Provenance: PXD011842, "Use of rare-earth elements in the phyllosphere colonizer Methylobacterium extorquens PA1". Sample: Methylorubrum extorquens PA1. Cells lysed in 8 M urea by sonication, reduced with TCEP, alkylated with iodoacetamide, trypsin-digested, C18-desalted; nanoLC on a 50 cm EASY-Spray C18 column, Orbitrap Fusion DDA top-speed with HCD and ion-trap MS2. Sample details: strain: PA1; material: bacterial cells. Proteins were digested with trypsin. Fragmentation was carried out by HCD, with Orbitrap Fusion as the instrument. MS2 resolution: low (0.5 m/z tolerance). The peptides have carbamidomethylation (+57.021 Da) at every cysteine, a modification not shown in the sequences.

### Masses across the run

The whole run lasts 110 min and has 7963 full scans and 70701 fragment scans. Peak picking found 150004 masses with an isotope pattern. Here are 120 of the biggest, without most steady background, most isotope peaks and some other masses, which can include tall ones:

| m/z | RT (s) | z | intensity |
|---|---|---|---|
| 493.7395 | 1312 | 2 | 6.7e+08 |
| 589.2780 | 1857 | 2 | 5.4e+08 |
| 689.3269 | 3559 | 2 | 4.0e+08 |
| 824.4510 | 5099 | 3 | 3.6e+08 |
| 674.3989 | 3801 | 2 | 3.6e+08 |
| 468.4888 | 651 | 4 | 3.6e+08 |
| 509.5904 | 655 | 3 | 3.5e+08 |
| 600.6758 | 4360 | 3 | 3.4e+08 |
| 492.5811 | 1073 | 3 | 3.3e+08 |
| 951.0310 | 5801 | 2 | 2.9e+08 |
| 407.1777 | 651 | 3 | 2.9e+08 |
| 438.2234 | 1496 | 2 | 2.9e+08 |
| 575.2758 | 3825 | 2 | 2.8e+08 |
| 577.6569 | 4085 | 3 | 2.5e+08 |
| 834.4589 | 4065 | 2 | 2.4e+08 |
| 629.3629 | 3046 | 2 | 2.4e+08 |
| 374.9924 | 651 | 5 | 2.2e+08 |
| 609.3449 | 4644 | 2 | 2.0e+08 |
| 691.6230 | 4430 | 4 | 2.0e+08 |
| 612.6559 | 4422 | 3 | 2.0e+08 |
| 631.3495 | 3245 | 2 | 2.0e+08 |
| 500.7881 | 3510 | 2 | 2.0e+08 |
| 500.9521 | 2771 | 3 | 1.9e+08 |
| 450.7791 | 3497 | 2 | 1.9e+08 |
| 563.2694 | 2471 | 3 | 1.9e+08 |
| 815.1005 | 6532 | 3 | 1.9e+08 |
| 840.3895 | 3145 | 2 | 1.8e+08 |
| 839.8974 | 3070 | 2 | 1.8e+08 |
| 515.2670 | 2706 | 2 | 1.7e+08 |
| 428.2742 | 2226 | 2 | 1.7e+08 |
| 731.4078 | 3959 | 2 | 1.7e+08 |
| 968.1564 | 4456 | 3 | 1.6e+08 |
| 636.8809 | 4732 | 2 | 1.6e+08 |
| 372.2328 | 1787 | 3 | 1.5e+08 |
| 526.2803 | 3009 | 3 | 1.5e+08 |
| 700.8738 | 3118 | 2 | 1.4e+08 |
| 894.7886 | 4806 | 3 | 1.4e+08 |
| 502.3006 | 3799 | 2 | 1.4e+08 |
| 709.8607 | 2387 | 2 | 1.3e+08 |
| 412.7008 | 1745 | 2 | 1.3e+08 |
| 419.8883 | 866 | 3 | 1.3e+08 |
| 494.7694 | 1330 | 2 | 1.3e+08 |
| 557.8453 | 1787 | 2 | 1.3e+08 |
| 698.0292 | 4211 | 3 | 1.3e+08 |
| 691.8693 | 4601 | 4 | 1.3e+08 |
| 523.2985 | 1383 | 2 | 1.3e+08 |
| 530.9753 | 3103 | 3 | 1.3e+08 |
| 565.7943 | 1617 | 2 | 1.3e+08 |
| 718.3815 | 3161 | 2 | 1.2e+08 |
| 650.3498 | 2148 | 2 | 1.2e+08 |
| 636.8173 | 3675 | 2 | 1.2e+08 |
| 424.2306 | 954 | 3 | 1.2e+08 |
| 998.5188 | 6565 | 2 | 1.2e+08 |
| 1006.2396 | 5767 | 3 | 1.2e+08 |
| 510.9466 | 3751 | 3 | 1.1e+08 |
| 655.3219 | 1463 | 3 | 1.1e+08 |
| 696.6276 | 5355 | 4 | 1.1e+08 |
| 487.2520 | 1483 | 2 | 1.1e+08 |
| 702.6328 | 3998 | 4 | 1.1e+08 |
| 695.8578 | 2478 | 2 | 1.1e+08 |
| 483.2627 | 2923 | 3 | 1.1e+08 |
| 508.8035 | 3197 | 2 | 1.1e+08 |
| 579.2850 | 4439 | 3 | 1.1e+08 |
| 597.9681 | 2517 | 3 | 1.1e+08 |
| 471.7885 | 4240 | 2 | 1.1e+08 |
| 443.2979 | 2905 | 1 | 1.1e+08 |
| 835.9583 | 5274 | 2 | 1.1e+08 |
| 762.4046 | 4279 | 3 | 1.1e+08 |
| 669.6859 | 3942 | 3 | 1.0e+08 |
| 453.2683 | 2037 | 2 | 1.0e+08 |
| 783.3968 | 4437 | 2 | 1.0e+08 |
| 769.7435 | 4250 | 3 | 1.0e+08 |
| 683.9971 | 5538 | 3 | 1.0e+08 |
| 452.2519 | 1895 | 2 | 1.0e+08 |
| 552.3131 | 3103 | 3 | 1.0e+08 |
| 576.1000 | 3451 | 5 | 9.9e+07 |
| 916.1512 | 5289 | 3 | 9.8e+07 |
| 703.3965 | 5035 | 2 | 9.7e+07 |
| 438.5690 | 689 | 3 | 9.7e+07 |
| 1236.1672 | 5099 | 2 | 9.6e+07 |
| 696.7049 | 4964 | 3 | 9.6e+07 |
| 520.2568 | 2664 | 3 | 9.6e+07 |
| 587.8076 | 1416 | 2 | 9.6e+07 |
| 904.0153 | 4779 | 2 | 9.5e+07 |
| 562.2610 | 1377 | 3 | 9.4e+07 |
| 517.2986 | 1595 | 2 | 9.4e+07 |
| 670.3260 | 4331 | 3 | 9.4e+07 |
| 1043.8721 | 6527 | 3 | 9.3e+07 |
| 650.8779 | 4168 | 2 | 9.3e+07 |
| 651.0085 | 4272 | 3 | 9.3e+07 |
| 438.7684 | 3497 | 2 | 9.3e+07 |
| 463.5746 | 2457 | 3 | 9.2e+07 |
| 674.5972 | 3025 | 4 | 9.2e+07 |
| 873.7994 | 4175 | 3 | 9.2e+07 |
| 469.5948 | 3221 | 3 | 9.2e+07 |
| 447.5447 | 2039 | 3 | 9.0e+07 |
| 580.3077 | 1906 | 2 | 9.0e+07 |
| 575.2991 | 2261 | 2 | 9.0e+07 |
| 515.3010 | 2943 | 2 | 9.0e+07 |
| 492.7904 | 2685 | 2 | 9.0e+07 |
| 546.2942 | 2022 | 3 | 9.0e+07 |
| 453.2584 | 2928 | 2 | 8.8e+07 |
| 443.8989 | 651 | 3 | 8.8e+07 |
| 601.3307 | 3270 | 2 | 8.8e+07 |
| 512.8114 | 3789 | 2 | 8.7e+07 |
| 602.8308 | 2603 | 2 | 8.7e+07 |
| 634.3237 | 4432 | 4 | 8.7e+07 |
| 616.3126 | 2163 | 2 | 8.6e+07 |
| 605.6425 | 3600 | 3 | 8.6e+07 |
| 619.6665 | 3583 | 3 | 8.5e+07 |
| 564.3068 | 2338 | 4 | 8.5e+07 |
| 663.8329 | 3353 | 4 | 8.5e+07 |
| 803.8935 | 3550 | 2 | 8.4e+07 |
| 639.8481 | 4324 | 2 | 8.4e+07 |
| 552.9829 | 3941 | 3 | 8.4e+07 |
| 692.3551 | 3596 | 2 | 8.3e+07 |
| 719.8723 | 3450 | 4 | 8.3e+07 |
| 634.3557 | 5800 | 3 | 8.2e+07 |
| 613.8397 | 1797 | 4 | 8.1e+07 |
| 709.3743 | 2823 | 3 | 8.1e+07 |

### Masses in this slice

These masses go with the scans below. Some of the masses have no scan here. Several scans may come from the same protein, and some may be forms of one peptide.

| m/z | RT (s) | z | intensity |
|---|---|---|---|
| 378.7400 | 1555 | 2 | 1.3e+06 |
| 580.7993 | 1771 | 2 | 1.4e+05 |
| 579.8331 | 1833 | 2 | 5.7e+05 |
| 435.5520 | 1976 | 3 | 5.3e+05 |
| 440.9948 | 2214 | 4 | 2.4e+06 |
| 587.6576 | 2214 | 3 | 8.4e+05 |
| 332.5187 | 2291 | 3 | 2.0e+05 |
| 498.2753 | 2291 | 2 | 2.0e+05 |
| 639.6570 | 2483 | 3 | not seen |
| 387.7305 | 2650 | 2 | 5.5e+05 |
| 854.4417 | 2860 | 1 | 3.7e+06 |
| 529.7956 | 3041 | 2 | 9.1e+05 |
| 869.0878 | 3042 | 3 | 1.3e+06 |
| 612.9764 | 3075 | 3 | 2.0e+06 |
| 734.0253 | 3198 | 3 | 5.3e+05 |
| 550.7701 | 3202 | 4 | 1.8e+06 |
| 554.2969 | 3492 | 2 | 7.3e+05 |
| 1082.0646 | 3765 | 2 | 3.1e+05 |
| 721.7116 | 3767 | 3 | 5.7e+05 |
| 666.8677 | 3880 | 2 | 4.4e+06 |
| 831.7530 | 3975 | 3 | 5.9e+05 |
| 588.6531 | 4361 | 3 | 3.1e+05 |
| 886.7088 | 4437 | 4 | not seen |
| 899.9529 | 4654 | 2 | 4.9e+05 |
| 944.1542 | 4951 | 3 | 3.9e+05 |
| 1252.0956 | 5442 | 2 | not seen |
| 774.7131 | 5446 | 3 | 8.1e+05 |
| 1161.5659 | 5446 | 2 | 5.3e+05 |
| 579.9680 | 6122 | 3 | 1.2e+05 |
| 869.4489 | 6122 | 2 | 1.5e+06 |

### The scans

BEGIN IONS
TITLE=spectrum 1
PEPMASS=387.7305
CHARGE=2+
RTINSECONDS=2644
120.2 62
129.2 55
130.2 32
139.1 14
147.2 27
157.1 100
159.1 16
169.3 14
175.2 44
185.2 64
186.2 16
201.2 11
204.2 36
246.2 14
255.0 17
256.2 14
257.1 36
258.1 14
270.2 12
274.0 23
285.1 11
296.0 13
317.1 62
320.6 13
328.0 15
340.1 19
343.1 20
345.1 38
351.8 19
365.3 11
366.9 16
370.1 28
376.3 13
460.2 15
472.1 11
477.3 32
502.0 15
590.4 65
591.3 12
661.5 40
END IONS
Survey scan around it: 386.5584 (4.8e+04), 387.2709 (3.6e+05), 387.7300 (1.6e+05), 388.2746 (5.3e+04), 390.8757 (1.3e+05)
Peptide: LALCLGK
Conf.: almost certain
Source protein: Cell divisionFtsK/SpoIIIE (Mchl_4404, B7KN63, Methylorubrum extorquens)
Fragment matches:
y1-H2O+ 129.2
y1+ 147.2
a2+ 157.1
b2+ 185.2
y2+ 204.2
y5++ 296.0
y4+ 477.3
y5+ 590.4
y5+ iso1 591.3
y6+ 661.5

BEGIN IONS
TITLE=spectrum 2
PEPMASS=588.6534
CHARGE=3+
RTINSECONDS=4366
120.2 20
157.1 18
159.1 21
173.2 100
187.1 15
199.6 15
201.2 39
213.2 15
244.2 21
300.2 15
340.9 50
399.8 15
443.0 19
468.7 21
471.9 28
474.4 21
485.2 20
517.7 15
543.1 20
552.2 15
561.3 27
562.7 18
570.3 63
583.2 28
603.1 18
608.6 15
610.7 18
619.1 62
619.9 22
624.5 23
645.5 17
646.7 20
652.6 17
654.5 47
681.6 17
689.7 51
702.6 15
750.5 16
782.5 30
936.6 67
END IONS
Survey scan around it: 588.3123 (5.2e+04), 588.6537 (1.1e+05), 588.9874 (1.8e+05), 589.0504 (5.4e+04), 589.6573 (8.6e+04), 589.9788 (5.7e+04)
Peptide: TVSVLAQEPHLDWLR
Conf.: about even
Source protein: Peptidase (TK0001_0472, A0A2N9AI78, Methylorubrum extorquens), if the peptide is right
Fragment matches:
y1-H2O+ 157.1
Imm-W 159.1
a2+ 173.2
b2+ 201.2
y7++ 468.7
y3+ 474.4
y11++ 689.7
y5+ 702.6
y13++ 782.5
y7+ 936.6

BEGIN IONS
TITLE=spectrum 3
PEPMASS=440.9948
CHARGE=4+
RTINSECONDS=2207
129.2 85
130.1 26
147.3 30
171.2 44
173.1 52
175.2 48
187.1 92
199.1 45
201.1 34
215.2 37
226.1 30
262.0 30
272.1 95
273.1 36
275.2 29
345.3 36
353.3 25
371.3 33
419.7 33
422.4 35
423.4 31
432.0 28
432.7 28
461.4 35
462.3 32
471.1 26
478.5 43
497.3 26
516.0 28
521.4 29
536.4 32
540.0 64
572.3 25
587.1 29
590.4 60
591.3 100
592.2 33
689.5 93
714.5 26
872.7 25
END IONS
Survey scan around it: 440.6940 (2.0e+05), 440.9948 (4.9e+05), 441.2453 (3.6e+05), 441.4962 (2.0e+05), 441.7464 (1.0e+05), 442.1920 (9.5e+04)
Peptide: TIRPMDSATVVESVKK
Conf.: almost certain
Source protein: Pyruvate dehydrogenase E1 component subunit beta (pdhB, A0A2N9AQK6, Methylorubrum extorquens)
Fragment matches:
y1-H2O+ 129.2
y1+ 147.3
a2+ 187.1
b2+ 215.2
y2+ 275.2
y6++ 345.3
b3-H2O+ 353.3
b3+ 371.3
y12+++ 432.0
y4+ 461.4
y5-H2O+ 572.3
y5+ 590.4
y6+ 689.5
b6+ 714.5
y8-NH3+ or b8+ 872.7

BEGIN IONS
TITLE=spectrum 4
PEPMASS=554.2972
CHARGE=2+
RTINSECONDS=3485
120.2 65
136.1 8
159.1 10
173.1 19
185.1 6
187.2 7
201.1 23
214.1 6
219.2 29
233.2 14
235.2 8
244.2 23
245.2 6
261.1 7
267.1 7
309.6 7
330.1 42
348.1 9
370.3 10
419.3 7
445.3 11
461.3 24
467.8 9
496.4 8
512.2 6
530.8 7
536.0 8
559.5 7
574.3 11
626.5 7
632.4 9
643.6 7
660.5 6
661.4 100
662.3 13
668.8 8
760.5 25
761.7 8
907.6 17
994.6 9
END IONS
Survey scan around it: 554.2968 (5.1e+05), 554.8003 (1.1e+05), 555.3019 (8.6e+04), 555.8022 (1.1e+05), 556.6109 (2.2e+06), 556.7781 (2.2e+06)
Peptide: ISFVSLGCPK
Conf.: almost certain
Source protein: Ribosomal protein uS12 methylthiotransferase RimO (rimO, A9W8D2, Methylorubrum extorquens)
Fragment matches:
Imm-F 120.2
a2+ 173.1
b2+ 201.1
y2+ 244.2
b3-H2O+ 330.1
b3+ 348.1
a4+ 419.3
y8-H2O++ 445.3
y4+ 461.3
y5+ 574.3
y6+ 661.4
y6+ iso1 662.3
y7+ 760.5
y7+ iso1 761.7
y8+ 907.6
y9+ 994.6

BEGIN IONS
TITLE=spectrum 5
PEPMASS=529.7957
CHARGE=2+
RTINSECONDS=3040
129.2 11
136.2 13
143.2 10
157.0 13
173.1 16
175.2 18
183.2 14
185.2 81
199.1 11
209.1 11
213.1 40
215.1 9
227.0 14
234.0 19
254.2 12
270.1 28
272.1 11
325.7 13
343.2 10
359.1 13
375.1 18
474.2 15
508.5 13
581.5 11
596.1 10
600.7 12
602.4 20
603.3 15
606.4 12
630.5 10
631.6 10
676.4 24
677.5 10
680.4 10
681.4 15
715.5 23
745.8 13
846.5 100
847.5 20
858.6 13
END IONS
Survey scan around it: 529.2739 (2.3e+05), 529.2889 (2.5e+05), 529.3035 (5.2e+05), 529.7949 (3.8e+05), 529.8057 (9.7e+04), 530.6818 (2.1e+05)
Peptide: VIGLSDDIAR
Conf.: almost certain
Source protein: Cell divisionFtsK/SpoIIIE (Mchl_4404, B7KN63, Methylorubrum extorquens)
Fragment matches:
y1-H2O+ 157.0
y1+ 175.2
a2+ 185.2
b2+ 213.1
b3+ 270.1
y3+ 359.1
y4+ 474.2
y6+ 676.4
y6+ iso1 677.5
y8+ 846.5
y8+ iso1 847.5

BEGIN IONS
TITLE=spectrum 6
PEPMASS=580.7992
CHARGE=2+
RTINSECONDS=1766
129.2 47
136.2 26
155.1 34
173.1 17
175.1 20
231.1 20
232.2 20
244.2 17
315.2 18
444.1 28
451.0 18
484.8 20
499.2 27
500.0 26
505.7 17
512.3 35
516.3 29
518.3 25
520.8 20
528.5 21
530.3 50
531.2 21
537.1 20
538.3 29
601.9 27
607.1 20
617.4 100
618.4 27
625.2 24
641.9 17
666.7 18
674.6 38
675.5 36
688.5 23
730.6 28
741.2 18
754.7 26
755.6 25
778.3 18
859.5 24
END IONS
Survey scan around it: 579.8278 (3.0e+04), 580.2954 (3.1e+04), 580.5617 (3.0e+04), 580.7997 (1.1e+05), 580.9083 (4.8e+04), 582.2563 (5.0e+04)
Peptide: ATEEISGQIGR
Conf.: almost certain
Source protein: Putative methyl-accepting chemotaxis sensory transducer (TK0001_3588, A0A2N9ASP1, Methylorubrum extorquens)
Fragment matches:
b2-H2O+ 155.1
b2+ 173.1
y1+ 175.1
y2+ 232.2
y5+ 530.3
y5+ iso1 531.2
y6+ 617.4
y6+ iso1 618.4
b7+ 688.5
y7+ 730.6
y8+ 859.5

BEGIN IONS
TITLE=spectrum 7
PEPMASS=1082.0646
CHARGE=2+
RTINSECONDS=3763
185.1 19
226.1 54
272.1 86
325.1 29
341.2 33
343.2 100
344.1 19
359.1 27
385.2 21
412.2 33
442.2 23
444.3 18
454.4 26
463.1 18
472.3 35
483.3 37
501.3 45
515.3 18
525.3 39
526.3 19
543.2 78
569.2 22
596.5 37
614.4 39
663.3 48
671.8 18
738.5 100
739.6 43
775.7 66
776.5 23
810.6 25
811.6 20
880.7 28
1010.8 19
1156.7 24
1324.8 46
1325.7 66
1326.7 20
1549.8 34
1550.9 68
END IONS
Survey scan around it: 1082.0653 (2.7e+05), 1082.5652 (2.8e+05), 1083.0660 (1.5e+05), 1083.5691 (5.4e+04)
Peptide: SAIAEAAPQPAFEAAPQAVAPR
Conf.: highly likely
Source protein: Cell divisionFtsK/SpoIIIE (Mchl_4404, B7KN63, Methylorubrum extorquens)
Fragment matches:
b3+ or y2+ 272.1
b4-H2O+ or y3-H2O+ 325.1
y3+ or b4+ 343.2
y4+ 442.2
a5+ 444.3
b5-H2O+ 454.4
b5+ 472.3
a6+ 515.3
b6-H2O+ 525.3
b6+ 543.2
b7+ 614.4
y13++ 663.3
y7+ 738.5
y7+ iso1 739.6
y15++ 775.7
y9+ 880.7
y11+ 1156.7
y13+ 1324.8
y15+ 1549.8

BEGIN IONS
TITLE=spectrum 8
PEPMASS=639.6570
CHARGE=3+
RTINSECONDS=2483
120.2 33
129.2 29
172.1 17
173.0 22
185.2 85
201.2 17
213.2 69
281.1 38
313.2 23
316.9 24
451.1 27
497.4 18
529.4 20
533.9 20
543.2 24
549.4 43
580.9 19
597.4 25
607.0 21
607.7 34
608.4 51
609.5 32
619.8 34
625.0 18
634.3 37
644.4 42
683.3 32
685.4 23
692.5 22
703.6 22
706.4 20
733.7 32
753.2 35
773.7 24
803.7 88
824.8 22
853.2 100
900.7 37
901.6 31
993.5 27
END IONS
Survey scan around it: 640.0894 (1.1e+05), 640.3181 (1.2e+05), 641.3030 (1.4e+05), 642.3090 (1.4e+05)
Peptide: VIVTGCMGAQPEEIREK
Conf.: highly likely
Source protein: Ribosomal protein uS12 methylthiotransferase RimO (rimO, A9W8D2, Methylorubrum extorquens)
Fragment matches:
y1-H2O+ 129.2
a2+ 185.2
b2+ 213.2
y7++ 451.1
y16+++ 607.0
y11++ 644.4
y13++ 753.2
y6+ or y14++ 803.7
y15++ 853.2
y7+ 900.7

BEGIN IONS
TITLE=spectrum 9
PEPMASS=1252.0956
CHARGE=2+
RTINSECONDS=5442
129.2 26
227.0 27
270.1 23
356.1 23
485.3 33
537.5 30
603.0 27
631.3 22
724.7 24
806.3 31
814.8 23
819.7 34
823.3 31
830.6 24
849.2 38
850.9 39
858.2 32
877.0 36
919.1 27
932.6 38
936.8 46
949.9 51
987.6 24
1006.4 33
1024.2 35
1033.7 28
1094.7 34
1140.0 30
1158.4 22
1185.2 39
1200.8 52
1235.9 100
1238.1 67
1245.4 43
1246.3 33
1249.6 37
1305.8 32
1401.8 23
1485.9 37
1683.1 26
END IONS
Peptide: unidentified

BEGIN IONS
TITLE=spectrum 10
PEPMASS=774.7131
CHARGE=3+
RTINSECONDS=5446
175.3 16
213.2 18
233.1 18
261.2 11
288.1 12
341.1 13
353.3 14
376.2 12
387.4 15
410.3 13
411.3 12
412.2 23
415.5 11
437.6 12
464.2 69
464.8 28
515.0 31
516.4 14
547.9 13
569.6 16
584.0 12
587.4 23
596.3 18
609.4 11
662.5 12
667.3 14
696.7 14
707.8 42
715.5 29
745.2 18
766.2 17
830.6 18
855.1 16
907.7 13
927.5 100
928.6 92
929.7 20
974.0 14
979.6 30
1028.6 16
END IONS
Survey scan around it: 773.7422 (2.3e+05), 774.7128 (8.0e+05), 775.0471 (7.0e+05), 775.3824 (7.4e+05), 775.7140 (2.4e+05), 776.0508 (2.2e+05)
Peptide: IAPGWAYGFAEMTPDQAEVIR
Conf.: almost certain
Source protein: N-acetyl-gamma-glutamyl-phosphate reductase (argC, A0A1S1P5A1, Methylorubrum extorquens)
Fragment matches:
y1+ 175.3
y3+ 387.4
y8++ 464.2
y9++ 515.0
y4+ 516.4
y5+ 587.4
b6+ 596.3
y6+ 715.5
y7+ 830.6
y15-H2O++ 855.1
y8+ 927.5
y9+ 1028.6

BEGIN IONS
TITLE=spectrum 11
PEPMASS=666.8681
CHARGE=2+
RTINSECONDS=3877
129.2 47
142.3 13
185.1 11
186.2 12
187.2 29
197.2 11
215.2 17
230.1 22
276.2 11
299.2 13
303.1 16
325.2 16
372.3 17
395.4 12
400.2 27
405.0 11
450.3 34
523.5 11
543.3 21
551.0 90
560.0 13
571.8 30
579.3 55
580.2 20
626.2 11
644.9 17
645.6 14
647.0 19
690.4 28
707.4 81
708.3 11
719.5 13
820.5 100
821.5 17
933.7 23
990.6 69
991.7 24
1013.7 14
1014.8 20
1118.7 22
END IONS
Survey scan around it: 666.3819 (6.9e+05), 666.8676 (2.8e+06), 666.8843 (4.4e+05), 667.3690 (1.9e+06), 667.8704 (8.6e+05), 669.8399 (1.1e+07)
Peptide: ITQGLLQEFGAR
Conf.: almost certain
Source protein: Pyruvate dehydrogenase E1 component subunit beta (pdhB, A0A2N9AQK6, Methylorubrum extorquens)
Fragment matches:
a2+ 187.2
b2-H2O+ 197.2
b2+ 215.2
y3+ 303.1
b3-H2O+ 325.2
a4+ 372.3
b4+ 400.2
y4+ 450.3
y10-H2O++ 551.0
y10++ 560.0
y5+ 579.3
y5+ iso1 580.2
y6-NH3+ 690.4
y6+ 707.4
y6+ iso1 708.3
y7+ 820.5
y7+ iso1 821.5
y8+ 933.7
y9+ 990.6
y9+ iso1 991.7
b9-NH3+ 1013.7
y10+ 1118.7

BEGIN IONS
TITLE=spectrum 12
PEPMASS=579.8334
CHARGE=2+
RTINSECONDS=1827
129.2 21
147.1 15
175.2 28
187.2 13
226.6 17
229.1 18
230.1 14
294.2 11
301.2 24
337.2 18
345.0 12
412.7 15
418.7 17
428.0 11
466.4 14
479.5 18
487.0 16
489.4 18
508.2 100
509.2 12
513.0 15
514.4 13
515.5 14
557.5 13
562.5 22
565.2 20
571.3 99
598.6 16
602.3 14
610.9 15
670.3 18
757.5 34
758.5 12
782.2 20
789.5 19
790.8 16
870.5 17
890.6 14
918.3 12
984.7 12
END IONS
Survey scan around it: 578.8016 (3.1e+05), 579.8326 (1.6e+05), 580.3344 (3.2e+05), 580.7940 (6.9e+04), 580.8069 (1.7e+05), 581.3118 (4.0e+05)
Peptide: RLETSGLLNR
Conf.: about even
Source protein: MarR family transcriptional regulator (BK022_02090, A0A1S1PA27, Methylorubrum extorquens), if the peptide is right
Fragment matches:
a1+ 129.2
y1+ 175.2
y4+ 515.5
b7+ 757.5
b7+ iso1 758.5
b8+ 870.5
b9+ 984.7

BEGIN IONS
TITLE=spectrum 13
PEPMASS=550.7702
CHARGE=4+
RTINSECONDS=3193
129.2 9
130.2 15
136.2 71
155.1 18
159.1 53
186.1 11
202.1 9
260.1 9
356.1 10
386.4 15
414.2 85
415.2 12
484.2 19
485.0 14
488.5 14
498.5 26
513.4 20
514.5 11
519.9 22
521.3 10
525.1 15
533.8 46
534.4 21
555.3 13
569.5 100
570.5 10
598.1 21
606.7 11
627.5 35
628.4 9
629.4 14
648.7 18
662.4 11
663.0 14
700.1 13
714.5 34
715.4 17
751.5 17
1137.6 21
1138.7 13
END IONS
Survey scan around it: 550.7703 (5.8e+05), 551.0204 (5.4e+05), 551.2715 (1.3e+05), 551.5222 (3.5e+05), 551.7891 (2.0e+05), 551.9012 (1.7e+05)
Peptide: VGAQHSHDYAAWYSNVPGLK
Conf.: almost certain
Source protein: Pyruvate dehydrogenase E1 component subunit beta (pdhB, A0A2N9AQK6, Methylorubrum extorquens)
Fragment matches:
a2+ or y1-H2O+ 129.2
y1-NH3+ 130.2
Imm-Y 136.2
Imm-W 159.1
y2+ 260.1
b4+ or b10+++ 356.1
y4+ 414.2
y4+ iso1 415.2
b9++ 498.5
y5+ 513.4
b10++ 533.8
b11++ 569.5
y6+ 627.5
y6+ iso1 628.4
b12++ 662.4
y7+ 714.5
y7+ iso1 715.4
b11+ 1137.6
b11+ iso1 1138.7

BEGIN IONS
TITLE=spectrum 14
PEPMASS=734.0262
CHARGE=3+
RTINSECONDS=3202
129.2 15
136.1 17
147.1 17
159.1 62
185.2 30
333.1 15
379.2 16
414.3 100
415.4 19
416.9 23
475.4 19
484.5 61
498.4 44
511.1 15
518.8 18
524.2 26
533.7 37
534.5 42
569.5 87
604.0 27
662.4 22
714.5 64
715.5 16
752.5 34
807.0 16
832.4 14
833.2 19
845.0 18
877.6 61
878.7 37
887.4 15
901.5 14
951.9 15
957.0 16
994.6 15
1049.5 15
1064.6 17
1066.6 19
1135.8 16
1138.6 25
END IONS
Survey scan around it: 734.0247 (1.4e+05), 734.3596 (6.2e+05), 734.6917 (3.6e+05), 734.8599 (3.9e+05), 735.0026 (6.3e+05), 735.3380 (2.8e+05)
Same neutral mass as scan 13, in a different charge state and at about the same time. The peaks in common include that scan's b9++, b10++, b11++, b12++, y4+ and y7+.
Peptide: VGAQHSHDYAAWYSNVPGLK
Conf.: highly likely
Source protein: Pyruvate dehydrogenase E1 component subunit beta (pdhB, A0A2N9AQK6, Methylorubrum extorquens)
Fragment matches:
a2+ or y1-H2O+ 129.2
Imm-Y 136.1
y1+ 147.1
Imm-W 159.1
y4+ 414.3
y4+ iso1 415.4
b8++ 416.9
b5-H2O+ 475.4
b9++ 498.4
b10++ 533.7
b11++ 569.5
b12++ 662.4
y7+ 714.5
y7+ iso1 715.5
b8+ 832.4
y8+ 877.6
y8+ iso1 878.7
b10+ 1066.6

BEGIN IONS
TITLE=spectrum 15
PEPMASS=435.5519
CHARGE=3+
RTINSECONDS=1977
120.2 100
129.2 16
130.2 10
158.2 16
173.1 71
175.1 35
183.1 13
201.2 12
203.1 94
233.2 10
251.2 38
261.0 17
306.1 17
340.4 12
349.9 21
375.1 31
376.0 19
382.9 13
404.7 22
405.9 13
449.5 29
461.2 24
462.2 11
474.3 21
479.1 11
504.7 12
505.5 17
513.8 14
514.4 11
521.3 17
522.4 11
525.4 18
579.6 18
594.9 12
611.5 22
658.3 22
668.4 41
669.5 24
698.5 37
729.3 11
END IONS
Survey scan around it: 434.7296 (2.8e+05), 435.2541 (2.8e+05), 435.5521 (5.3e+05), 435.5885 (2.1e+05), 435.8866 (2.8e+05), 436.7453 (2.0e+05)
Peptide: FMEAQSHVSLR
Conf.: almost certain
Source protein: Ribosomal protein uS12 methylthiotransferase RimO (rimO, A9W8D2, Methylorubrum extorquens)
Fragment matches:
Imm-F 120.2
y1-NH3+ 158.2
y1+ 175.1
a2+ 251.2
b2-H2O+ 261.0
y5++ 306.1
y6++ 349.9
y3+ 375.1
y8++ 449.5
b4-H2O+ 461.2
y4+ 474.3
b4+ 479.1
y9++ 513.8
y10++ 579.6
y5+ 611.5
y6+ 698.5

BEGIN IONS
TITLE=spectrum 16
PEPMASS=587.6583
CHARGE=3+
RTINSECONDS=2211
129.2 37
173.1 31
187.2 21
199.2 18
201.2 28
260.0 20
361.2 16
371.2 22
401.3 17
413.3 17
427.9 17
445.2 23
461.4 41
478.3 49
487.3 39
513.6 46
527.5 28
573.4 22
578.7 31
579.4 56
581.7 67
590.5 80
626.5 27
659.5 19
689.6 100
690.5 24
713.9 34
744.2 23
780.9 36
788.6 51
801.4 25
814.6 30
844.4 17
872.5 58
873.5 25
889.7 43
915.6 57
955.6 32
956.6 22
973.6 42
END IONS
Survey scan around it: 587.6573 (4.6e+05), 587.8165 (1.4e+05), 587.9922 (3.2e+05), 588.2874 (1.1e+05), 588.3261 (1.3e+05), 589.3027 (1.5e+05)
Same neutral mass as scan 3, in a different charge state and at about the same time. The peaks in common include that scan's b3+, y4+, y5+ and y6+.
Peptide: TIRPMDSATVVESVKK
Conf.: almost certain
Source protein: Pyruvate dehydrogenase E1 component subunit beta (pdhB, A0A2N9AQK6, Methylorubrum extorquens)
Fragment matches:
y1-H2O+ 129.2
a2+ 187.2
b3+ 371.2
b7++ 401.3
b8-H2O++ 427.9
y8++ 445.2
y4+ 461.4
b9++ 487.3
y5-NH3+ or y11-NH3++ 573.4
y5+ 590.5
y6+ 689.6
y6+ iso1 690.5
b14++ 744.2
y7+ 788.6
b7+ 801.4
b8+ 872.5
b8+ iso1 873.5
y8+ 889.7
b9+ 973.6

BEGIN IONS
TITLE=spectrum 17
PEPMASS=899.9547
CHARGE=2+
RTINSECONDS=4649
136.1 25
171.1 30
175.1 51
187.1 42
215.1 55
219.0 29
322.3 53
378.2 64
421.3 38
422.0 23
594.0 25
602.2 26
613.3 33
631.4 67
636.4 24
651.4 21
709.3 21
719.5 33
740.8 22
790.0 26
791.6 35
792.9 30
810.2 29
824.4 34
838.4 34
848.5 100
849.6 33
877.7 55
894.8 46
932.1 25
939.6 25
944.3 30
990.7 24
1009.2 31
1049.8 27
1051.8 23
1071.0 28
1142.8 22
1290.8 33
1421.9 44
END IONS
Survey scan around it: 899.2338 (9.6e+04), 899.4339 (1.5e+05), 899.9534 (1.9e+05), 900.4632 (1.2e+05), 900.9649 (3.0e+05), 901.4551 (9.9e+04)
Peptide: TLYMSGGQLGCPIVFR
Conf.: almost certain
Source protein: Pyruvate dehydrogenase E1 component subunit beta (pdhB, A0A2N9AQK6, Methylorubrum extorquens)
Fragment matches:
Imm-Y 136.1
y1+ 175.1
a2+ 187.1
b2+ 215.1
y2+ 322.3
b3+ 378.2
y3+ 421.3
y11++ 602.2
y5-H2O+ 613.3
y5+ 631.4
y6+ 791.6
y14++ 792.9
b8+ 838.4
y7+ 848.5
y7+ iso1 849.6
b10-H2O+ 990.7
y12+ 1290.8
y13+ 1421.9

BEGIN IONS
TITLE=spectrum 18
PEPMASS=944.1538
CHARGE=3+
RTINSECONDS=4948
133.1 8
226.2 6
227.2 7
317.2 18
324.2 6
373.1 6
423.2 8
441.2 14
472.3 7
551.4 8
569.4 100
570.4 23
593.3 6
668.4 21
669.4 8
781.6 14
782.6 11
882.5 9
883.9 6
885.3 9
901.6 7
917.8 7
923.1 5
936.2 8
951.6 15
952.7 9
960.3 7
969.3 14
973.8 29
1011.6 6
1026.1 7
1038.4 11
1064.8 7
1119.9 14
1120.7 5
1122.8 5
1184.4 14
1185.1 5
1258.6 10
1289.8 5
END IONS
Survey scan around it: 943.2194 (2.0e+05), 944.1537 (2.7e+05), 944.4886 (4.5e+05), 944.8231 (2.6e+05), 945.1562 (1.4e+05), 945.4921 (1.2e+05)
Peptide: VGCFEYEPVRGATANDLGLLVPPEVK
Conf.: highly likely
Source protein: Ribosomal protein uS12 methylthiotransferase RimO (rimO, A9W8D2, Methylorubrum extorquens)
Fragment matches:
b3+ 317.2
y4+ 472.3
y5-H2O+ 551.4
y5+ 569.4
y5+ iso1 570.4
b5+ 593.3
y6+ 668.4
y6+ iso1 669.4
y7+ 781.6
b16++ 883.9
b7+ 885.3
y9+ 951.6
y9+ iso1 952.7
b18++ 969.3
y19++ 973.8
y20++ 1038.4
y10+ 1064.8
y21++ 1119.9
b21-H2O++ 1122.8
y22++ 1184.4

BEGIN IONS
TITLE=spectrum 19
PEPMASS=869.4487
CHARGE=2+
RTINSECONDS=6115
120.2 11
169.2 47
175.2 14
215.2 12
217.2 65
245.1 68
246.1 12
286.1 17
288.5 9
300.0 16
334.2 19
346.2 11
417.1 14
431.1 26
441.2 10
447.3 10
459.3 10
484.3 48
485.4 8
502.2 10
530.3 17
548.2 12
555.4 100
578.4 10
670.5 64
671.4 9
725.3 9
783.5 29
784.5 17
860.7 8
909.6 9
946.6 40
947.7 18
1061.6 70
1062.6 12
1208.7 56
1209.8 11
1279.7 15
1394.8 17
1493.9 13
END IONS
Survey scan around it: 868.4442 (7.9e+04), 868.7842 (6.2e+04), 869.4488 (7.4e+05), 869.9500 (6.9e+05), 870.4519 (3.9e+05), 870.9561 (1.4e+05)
Peptide: LMVDAFDYLDAPVLR
Conf.: almost certain
Source protein: Pyruvate dehydrogenase E1 component subunit beta (pdhB, A0A2N9AQK6, Methylorubrum extorquens)
Fragment matches:
Imm-F 120.2
y1+ 175.2
a2+ 217.2
b2+ 245.1
b4-H2O+ 441.2
b4+ 459.3
y4+ 484.3
y4+ iso1 485.4
a5+ 502.2
b5+ 530.3
y5+ 555.4
y6+ 670.5
y6+ iso1 671.4
y7+ 783.5
y7+ iso1 784.5
parent-H2O++ 860.7
y8+ 946.6
y8+ iso1 947.7
y9+ 1061.6
y9+ iso1 1062.6
y10+ 1208.7
y10+ iso1 1209.8
y11+ 1279.7
y12+ 1394.8
y13+ 1493.9

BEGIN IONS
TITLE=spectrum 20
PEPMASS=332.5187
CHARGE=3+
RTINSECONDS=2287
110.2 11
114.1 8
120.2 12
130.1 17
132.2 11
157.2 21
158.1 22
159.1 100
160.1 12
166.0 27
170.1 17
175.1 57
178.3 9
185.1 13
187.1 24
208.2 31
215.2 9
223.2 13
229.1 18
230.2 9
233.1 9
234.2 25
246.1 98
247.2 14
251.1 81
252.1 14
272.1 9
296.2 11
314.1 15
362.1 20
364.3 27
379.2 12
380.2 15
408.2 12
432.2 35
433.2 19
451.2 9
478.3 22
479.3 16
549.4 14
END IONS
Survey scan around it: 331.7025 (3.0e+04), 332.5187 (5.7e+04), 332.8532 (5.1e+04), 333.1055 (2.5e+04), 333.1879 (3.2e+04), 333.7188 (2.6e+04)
Peptide: IHLEAWAR
Conf.: almost certain
Source protein: Acyl-CoA thioesterase (KEC54_14545, A0AAX3W8S2, Methylorubrum extorquens)
Fragment matches:
Imm-H 110.2
y1-NH3+ 158.1
Imm-W 159.1
y1+ 175.1
a2+ 223.2
y2-NH3+ 229.1
b2-H2O+ 233.1
y2+ 246.1
b2+ 251.1
b3+ or y6-H2O++ 364.3
y3+ 432.2

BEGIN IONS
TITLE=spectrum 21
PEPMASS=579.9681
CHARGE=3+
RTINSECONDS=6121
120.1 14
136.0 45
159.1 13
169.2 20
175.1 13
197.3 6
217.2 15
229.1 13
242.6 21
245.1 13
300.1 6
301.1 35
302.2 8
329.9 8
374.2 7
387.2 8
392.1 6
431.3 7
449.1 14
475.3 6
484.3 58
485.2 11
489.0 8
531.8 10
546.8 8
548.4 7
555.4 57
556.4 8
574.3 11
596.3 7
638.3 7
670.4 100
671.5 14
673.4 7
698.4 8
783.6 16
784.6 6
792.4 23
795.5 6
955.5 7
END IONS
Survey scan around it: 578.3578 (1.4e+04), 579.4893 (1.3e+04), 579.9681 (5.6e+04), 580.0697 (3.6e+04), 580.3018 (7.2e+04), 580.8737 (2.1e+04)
Same neutral mass as scan 19, at another charge and at about the same time. Shared peaks include that scan's b2+, y1+, y4+, y5+, y6+ and y7+.
Peptide: LMVDAFDYLDAPVLR
Conf.: almost certain
Source protein: Pyruvate dehydrogenase E1 component subunit beta (pdhB, A0A2N9AQK6, Methylorubrum extorquens)
Fragment matches:
Imm-F 120.1
Imm-Y 136.0
y1+ 175.1
a2+ 217.2
y4++ 242.6
b2+ 245.1
y3+ 387.2
a4+ 431.3
y4+ 484.3
y4+ iso1 485.2
y9++ 531.8
y5+ 555.4
y5+ iso1 556.4
parent-H2O+++ 574.3
y6+ 670.4
y6+ iso1 671.5
y7+ 783.6
y7+ iso1 784.6
b7+ 792.4
b8+ 955.5

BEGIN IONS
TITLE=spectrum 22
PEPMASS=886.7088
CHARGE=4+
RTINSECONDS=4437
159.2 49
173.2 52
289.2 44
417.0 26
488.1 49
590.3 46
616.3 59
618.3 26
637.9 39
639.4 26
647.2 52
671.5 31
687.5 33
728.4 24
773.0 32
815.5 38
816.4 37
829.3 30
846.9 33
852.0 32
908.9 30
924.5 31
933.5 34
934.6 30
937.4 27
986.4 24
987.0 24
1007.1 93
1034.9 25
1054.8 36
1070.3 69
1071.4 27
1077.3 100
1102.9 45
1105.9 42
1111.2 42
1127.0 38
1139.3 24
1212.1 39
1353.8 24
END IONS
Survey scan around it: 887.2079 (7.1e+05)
Peptide: TVDPRPVAGTQGLIATTWHPTLETWGAAQAQNR
Conf.: highly likely
Source protein: ABC transporter substrate-binding protein (KEC54_10440, A0AAX3WK53, Methylorubrum extorquens)
Fragment matches:
Imm-W 159.2
a2+ 173.2
y2+ 289.2
y3+ 417.0
y4+ 488.1
b12++ 590.3
y5+ 616.3
b13++ 647.2
y6+ 687.5
y8+ 815.5
y16++ or b18++ 933.5
y18++ 1034.9
y19++ 1070.3
y30+++ 1077.3
y10+ 1102.9
y20++ 1127.0
y22++ 1212.1

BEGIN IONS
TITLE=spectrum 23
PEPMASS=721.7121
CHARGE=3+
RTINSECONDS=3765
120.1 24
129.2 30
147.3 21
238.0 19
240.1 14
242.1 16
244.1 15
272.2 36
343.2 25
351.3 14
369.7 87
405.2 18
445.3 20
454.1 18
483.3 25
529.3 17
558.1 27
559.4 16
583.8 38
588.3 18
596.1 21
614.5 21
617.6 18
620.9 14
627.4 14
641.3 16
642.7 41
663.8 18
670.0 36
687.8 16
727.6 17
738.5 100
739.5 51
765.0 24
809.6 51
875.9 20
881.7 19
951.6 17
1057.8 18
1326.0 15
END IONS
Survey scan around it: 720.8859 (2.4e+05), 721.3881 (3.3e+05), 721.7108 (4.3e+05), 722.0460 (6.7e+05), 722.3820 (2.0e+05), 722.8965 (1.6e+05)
Peptide: SAIAEAAPQPAFEAAPQAVAPR
Conf.: highly likely
Source protein: Cell divisionFtsK/SpoIIIE (Mchl_4404, B7KN63, Methylorubrum extorquens)
Fragment matches:
Imm-F 120.1
y2+ or b3+ 272.2
b4+ or y3+ 343.2
y7++ 369.7
y8++ 405.2
b7+ or y12++ 614.5
y6+ 641.3
b13++ 642.7
y7+ 738.5
y7+ iso1 739.5
y8+ 809.6

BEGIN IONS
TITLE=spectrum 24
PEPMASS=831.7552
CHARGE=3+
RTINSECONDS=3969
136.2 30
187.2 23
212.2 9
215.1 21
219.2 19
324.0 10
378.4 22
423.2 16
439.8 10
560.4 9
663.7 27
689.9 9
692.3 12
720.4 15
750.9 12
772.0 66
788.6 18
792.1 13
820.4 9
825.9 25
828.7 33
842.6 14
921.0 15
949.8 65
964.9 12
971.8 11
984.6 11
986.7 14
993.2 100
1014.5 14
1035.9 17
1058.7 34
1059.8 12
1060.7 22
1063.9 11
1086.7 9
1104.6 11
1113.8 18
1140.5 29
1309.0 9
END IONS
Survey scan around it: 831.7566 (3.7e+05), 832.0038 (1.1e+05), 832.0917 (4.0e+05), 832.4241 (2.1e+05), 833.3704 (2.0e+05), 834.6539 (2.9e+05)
Relative to scan 17, this peptide measures about 694.35 Da heavier. Recurring here: scan 17's b2+ and b3+. Shifted by that mass, divided by the ion's charge: that scan's y11++ to 949.8 (y19++ here).
Peptide: TLYMSGGQLGCPIVFRGPNGAAAR
Conf.: highly likely
Source protein: Pyruvate dehydrogenase E1 component subunit beta (pdhB, A0A2N9AQK6, Methylorubrum extorquens)
Fragment matches:
Imm-Y 136.2
a2+ 187.2
b2+ 215.1
b3+ 378.4
y13++ 663.7
b13++ 689.9
b7-H2O+ 692.3
y15++ 772.0
b8-H2O+ 820.4
parent-H2O+++ 825.9
y16++ 828.7
y18++ 921.0
y19++ 949.8
y20++ 993.2
y21++ 1058.7
y22++ or a11+ 1140.5

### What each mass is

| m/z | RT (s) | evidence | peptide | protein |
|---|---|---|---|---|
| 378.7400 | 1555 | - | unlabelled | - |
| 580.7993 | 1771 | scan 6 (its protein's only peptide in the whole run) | ATEEISGQIGR | Putative methyl-accepting chemotaxis sensory transducer (A0A2N9ASP1) (rests on one peptide) |
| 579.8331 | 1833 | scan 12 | RLETSGLLNR (uncertain) | MarR family transcriptional regulator (A0A1S1PA27), if the peptide is right |
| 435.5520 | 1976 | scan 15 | FMEAQSHVSLR | rimO |
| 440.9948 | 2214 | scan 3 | TIRPMDSATVVESVKK | pdhB |
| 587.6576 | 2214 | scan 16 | TIRPMDSATVVESVKK | pdhB |
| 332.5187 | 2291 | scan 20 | IHLEAWAR | Acyl-CoA thioesterase (A0AAX3W8S2) |
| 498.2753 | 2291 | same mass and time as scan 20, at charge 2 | IHLEAWAR | Acyl-CoA thioesterase (A0AAX3W8S2) |
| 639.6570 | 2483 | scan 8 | VIVTGCMGAQPEEIREK | rimO |
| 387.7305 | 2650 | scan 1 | LALCLGK | Cell divisionFtsK/SpoIIIE (B7KN63) |
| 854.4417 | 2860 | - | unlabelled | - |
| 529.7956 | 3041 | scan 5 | VIGLSDDIAR | Cell divisionFtsK/SpoIIIE (B7KN63) |
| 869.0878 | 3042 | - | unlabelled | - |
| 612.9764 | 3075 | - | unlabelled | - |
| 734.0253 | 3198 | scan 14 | VGAQHSHDYAAWYSNVPGLK | pdhB |
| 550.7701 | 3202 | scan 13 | VGAQHSHDYAAWYSNVPGLK | pdhB |
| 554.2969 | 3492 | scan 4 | ISFVSLGCPK | rimO |
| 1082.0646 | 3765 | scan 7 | SAIAEAAPQPAFEAAPQAVAPR | Cell divisionFtsK/SpoIIIE (B7KN63) |
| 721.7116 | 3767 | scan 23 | SAIAEAAPQPAFEAAPQAVAPR | Cell divisionFtsK/SpoIIIE (B7KN63) |
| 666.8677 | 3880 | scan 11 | ITQGLLQEFGAR | pdhB |
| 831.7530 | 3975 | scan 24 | TLYMSGGQLGCPIVFRGPNGAAAR | pdhB |
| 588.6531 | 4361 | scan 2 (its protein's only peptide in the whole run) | TVSVLAQEPHLDWLR (uncertain) | Peptidase (A0A2N9AI78), if the peptide is right (rests on one peptide) |
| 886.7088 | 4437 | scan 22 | TVDPRPVAGTQGLIATTWHPTLETWGAAQAQNR | ABC transporter substrate-binding protein (A0AAX3WK53) |
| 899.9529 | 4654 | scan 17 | TLYMSGGQLGCPIVFR | pdhB |
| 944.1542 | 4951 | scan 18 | VGCFEYEPVRGATANDLGLLVPPEVK | rimO |
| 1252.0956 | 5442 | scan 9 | unlabelled | - |
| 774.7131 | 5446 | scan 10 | IAPGWAYGFAEMTPDQAEVIR | argC |
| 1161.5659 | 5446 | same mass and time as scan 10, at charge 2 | IAPGWAYGFAEMTPDQAEVIR | argC |
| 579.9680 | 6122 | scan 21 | LMVDAFDYLDAPVLR | pdhB |
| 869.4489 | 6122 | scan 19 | LMVDAFDYLDAPVLR | pdhB |

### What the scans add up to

- Scans 1, 5, 7 and 23: 3 peptides of Cell divisionFtsK/SpoIIIE (Mchl_4404, B7KN63, Methylorubrum extorquens). These scans cover residues 390-411, 622-631 and 679-685 of its 1091 residues.
- Scans 3, 11, 13, 14, 16, 17, 19, 21 and 24: 6 peptides of Pyruvate dehydrogenase E1 component subunit beta (pdhB, A0A2N9AQK6, Methylorubrum extorquens). These scans cover residues 196-207, 257-300, 394-409 and 433-447 of its 482 residues.
- Scans 4, 8, 15 and 18: 4 peptides of Ribosomal protein uS12 methylthiotransferase RimO (rimO, A9W8D2, Methylorubrum extorquens). These scans cover residues 18-27, 85-101, 338-363 and 370-380 of its 448 residues.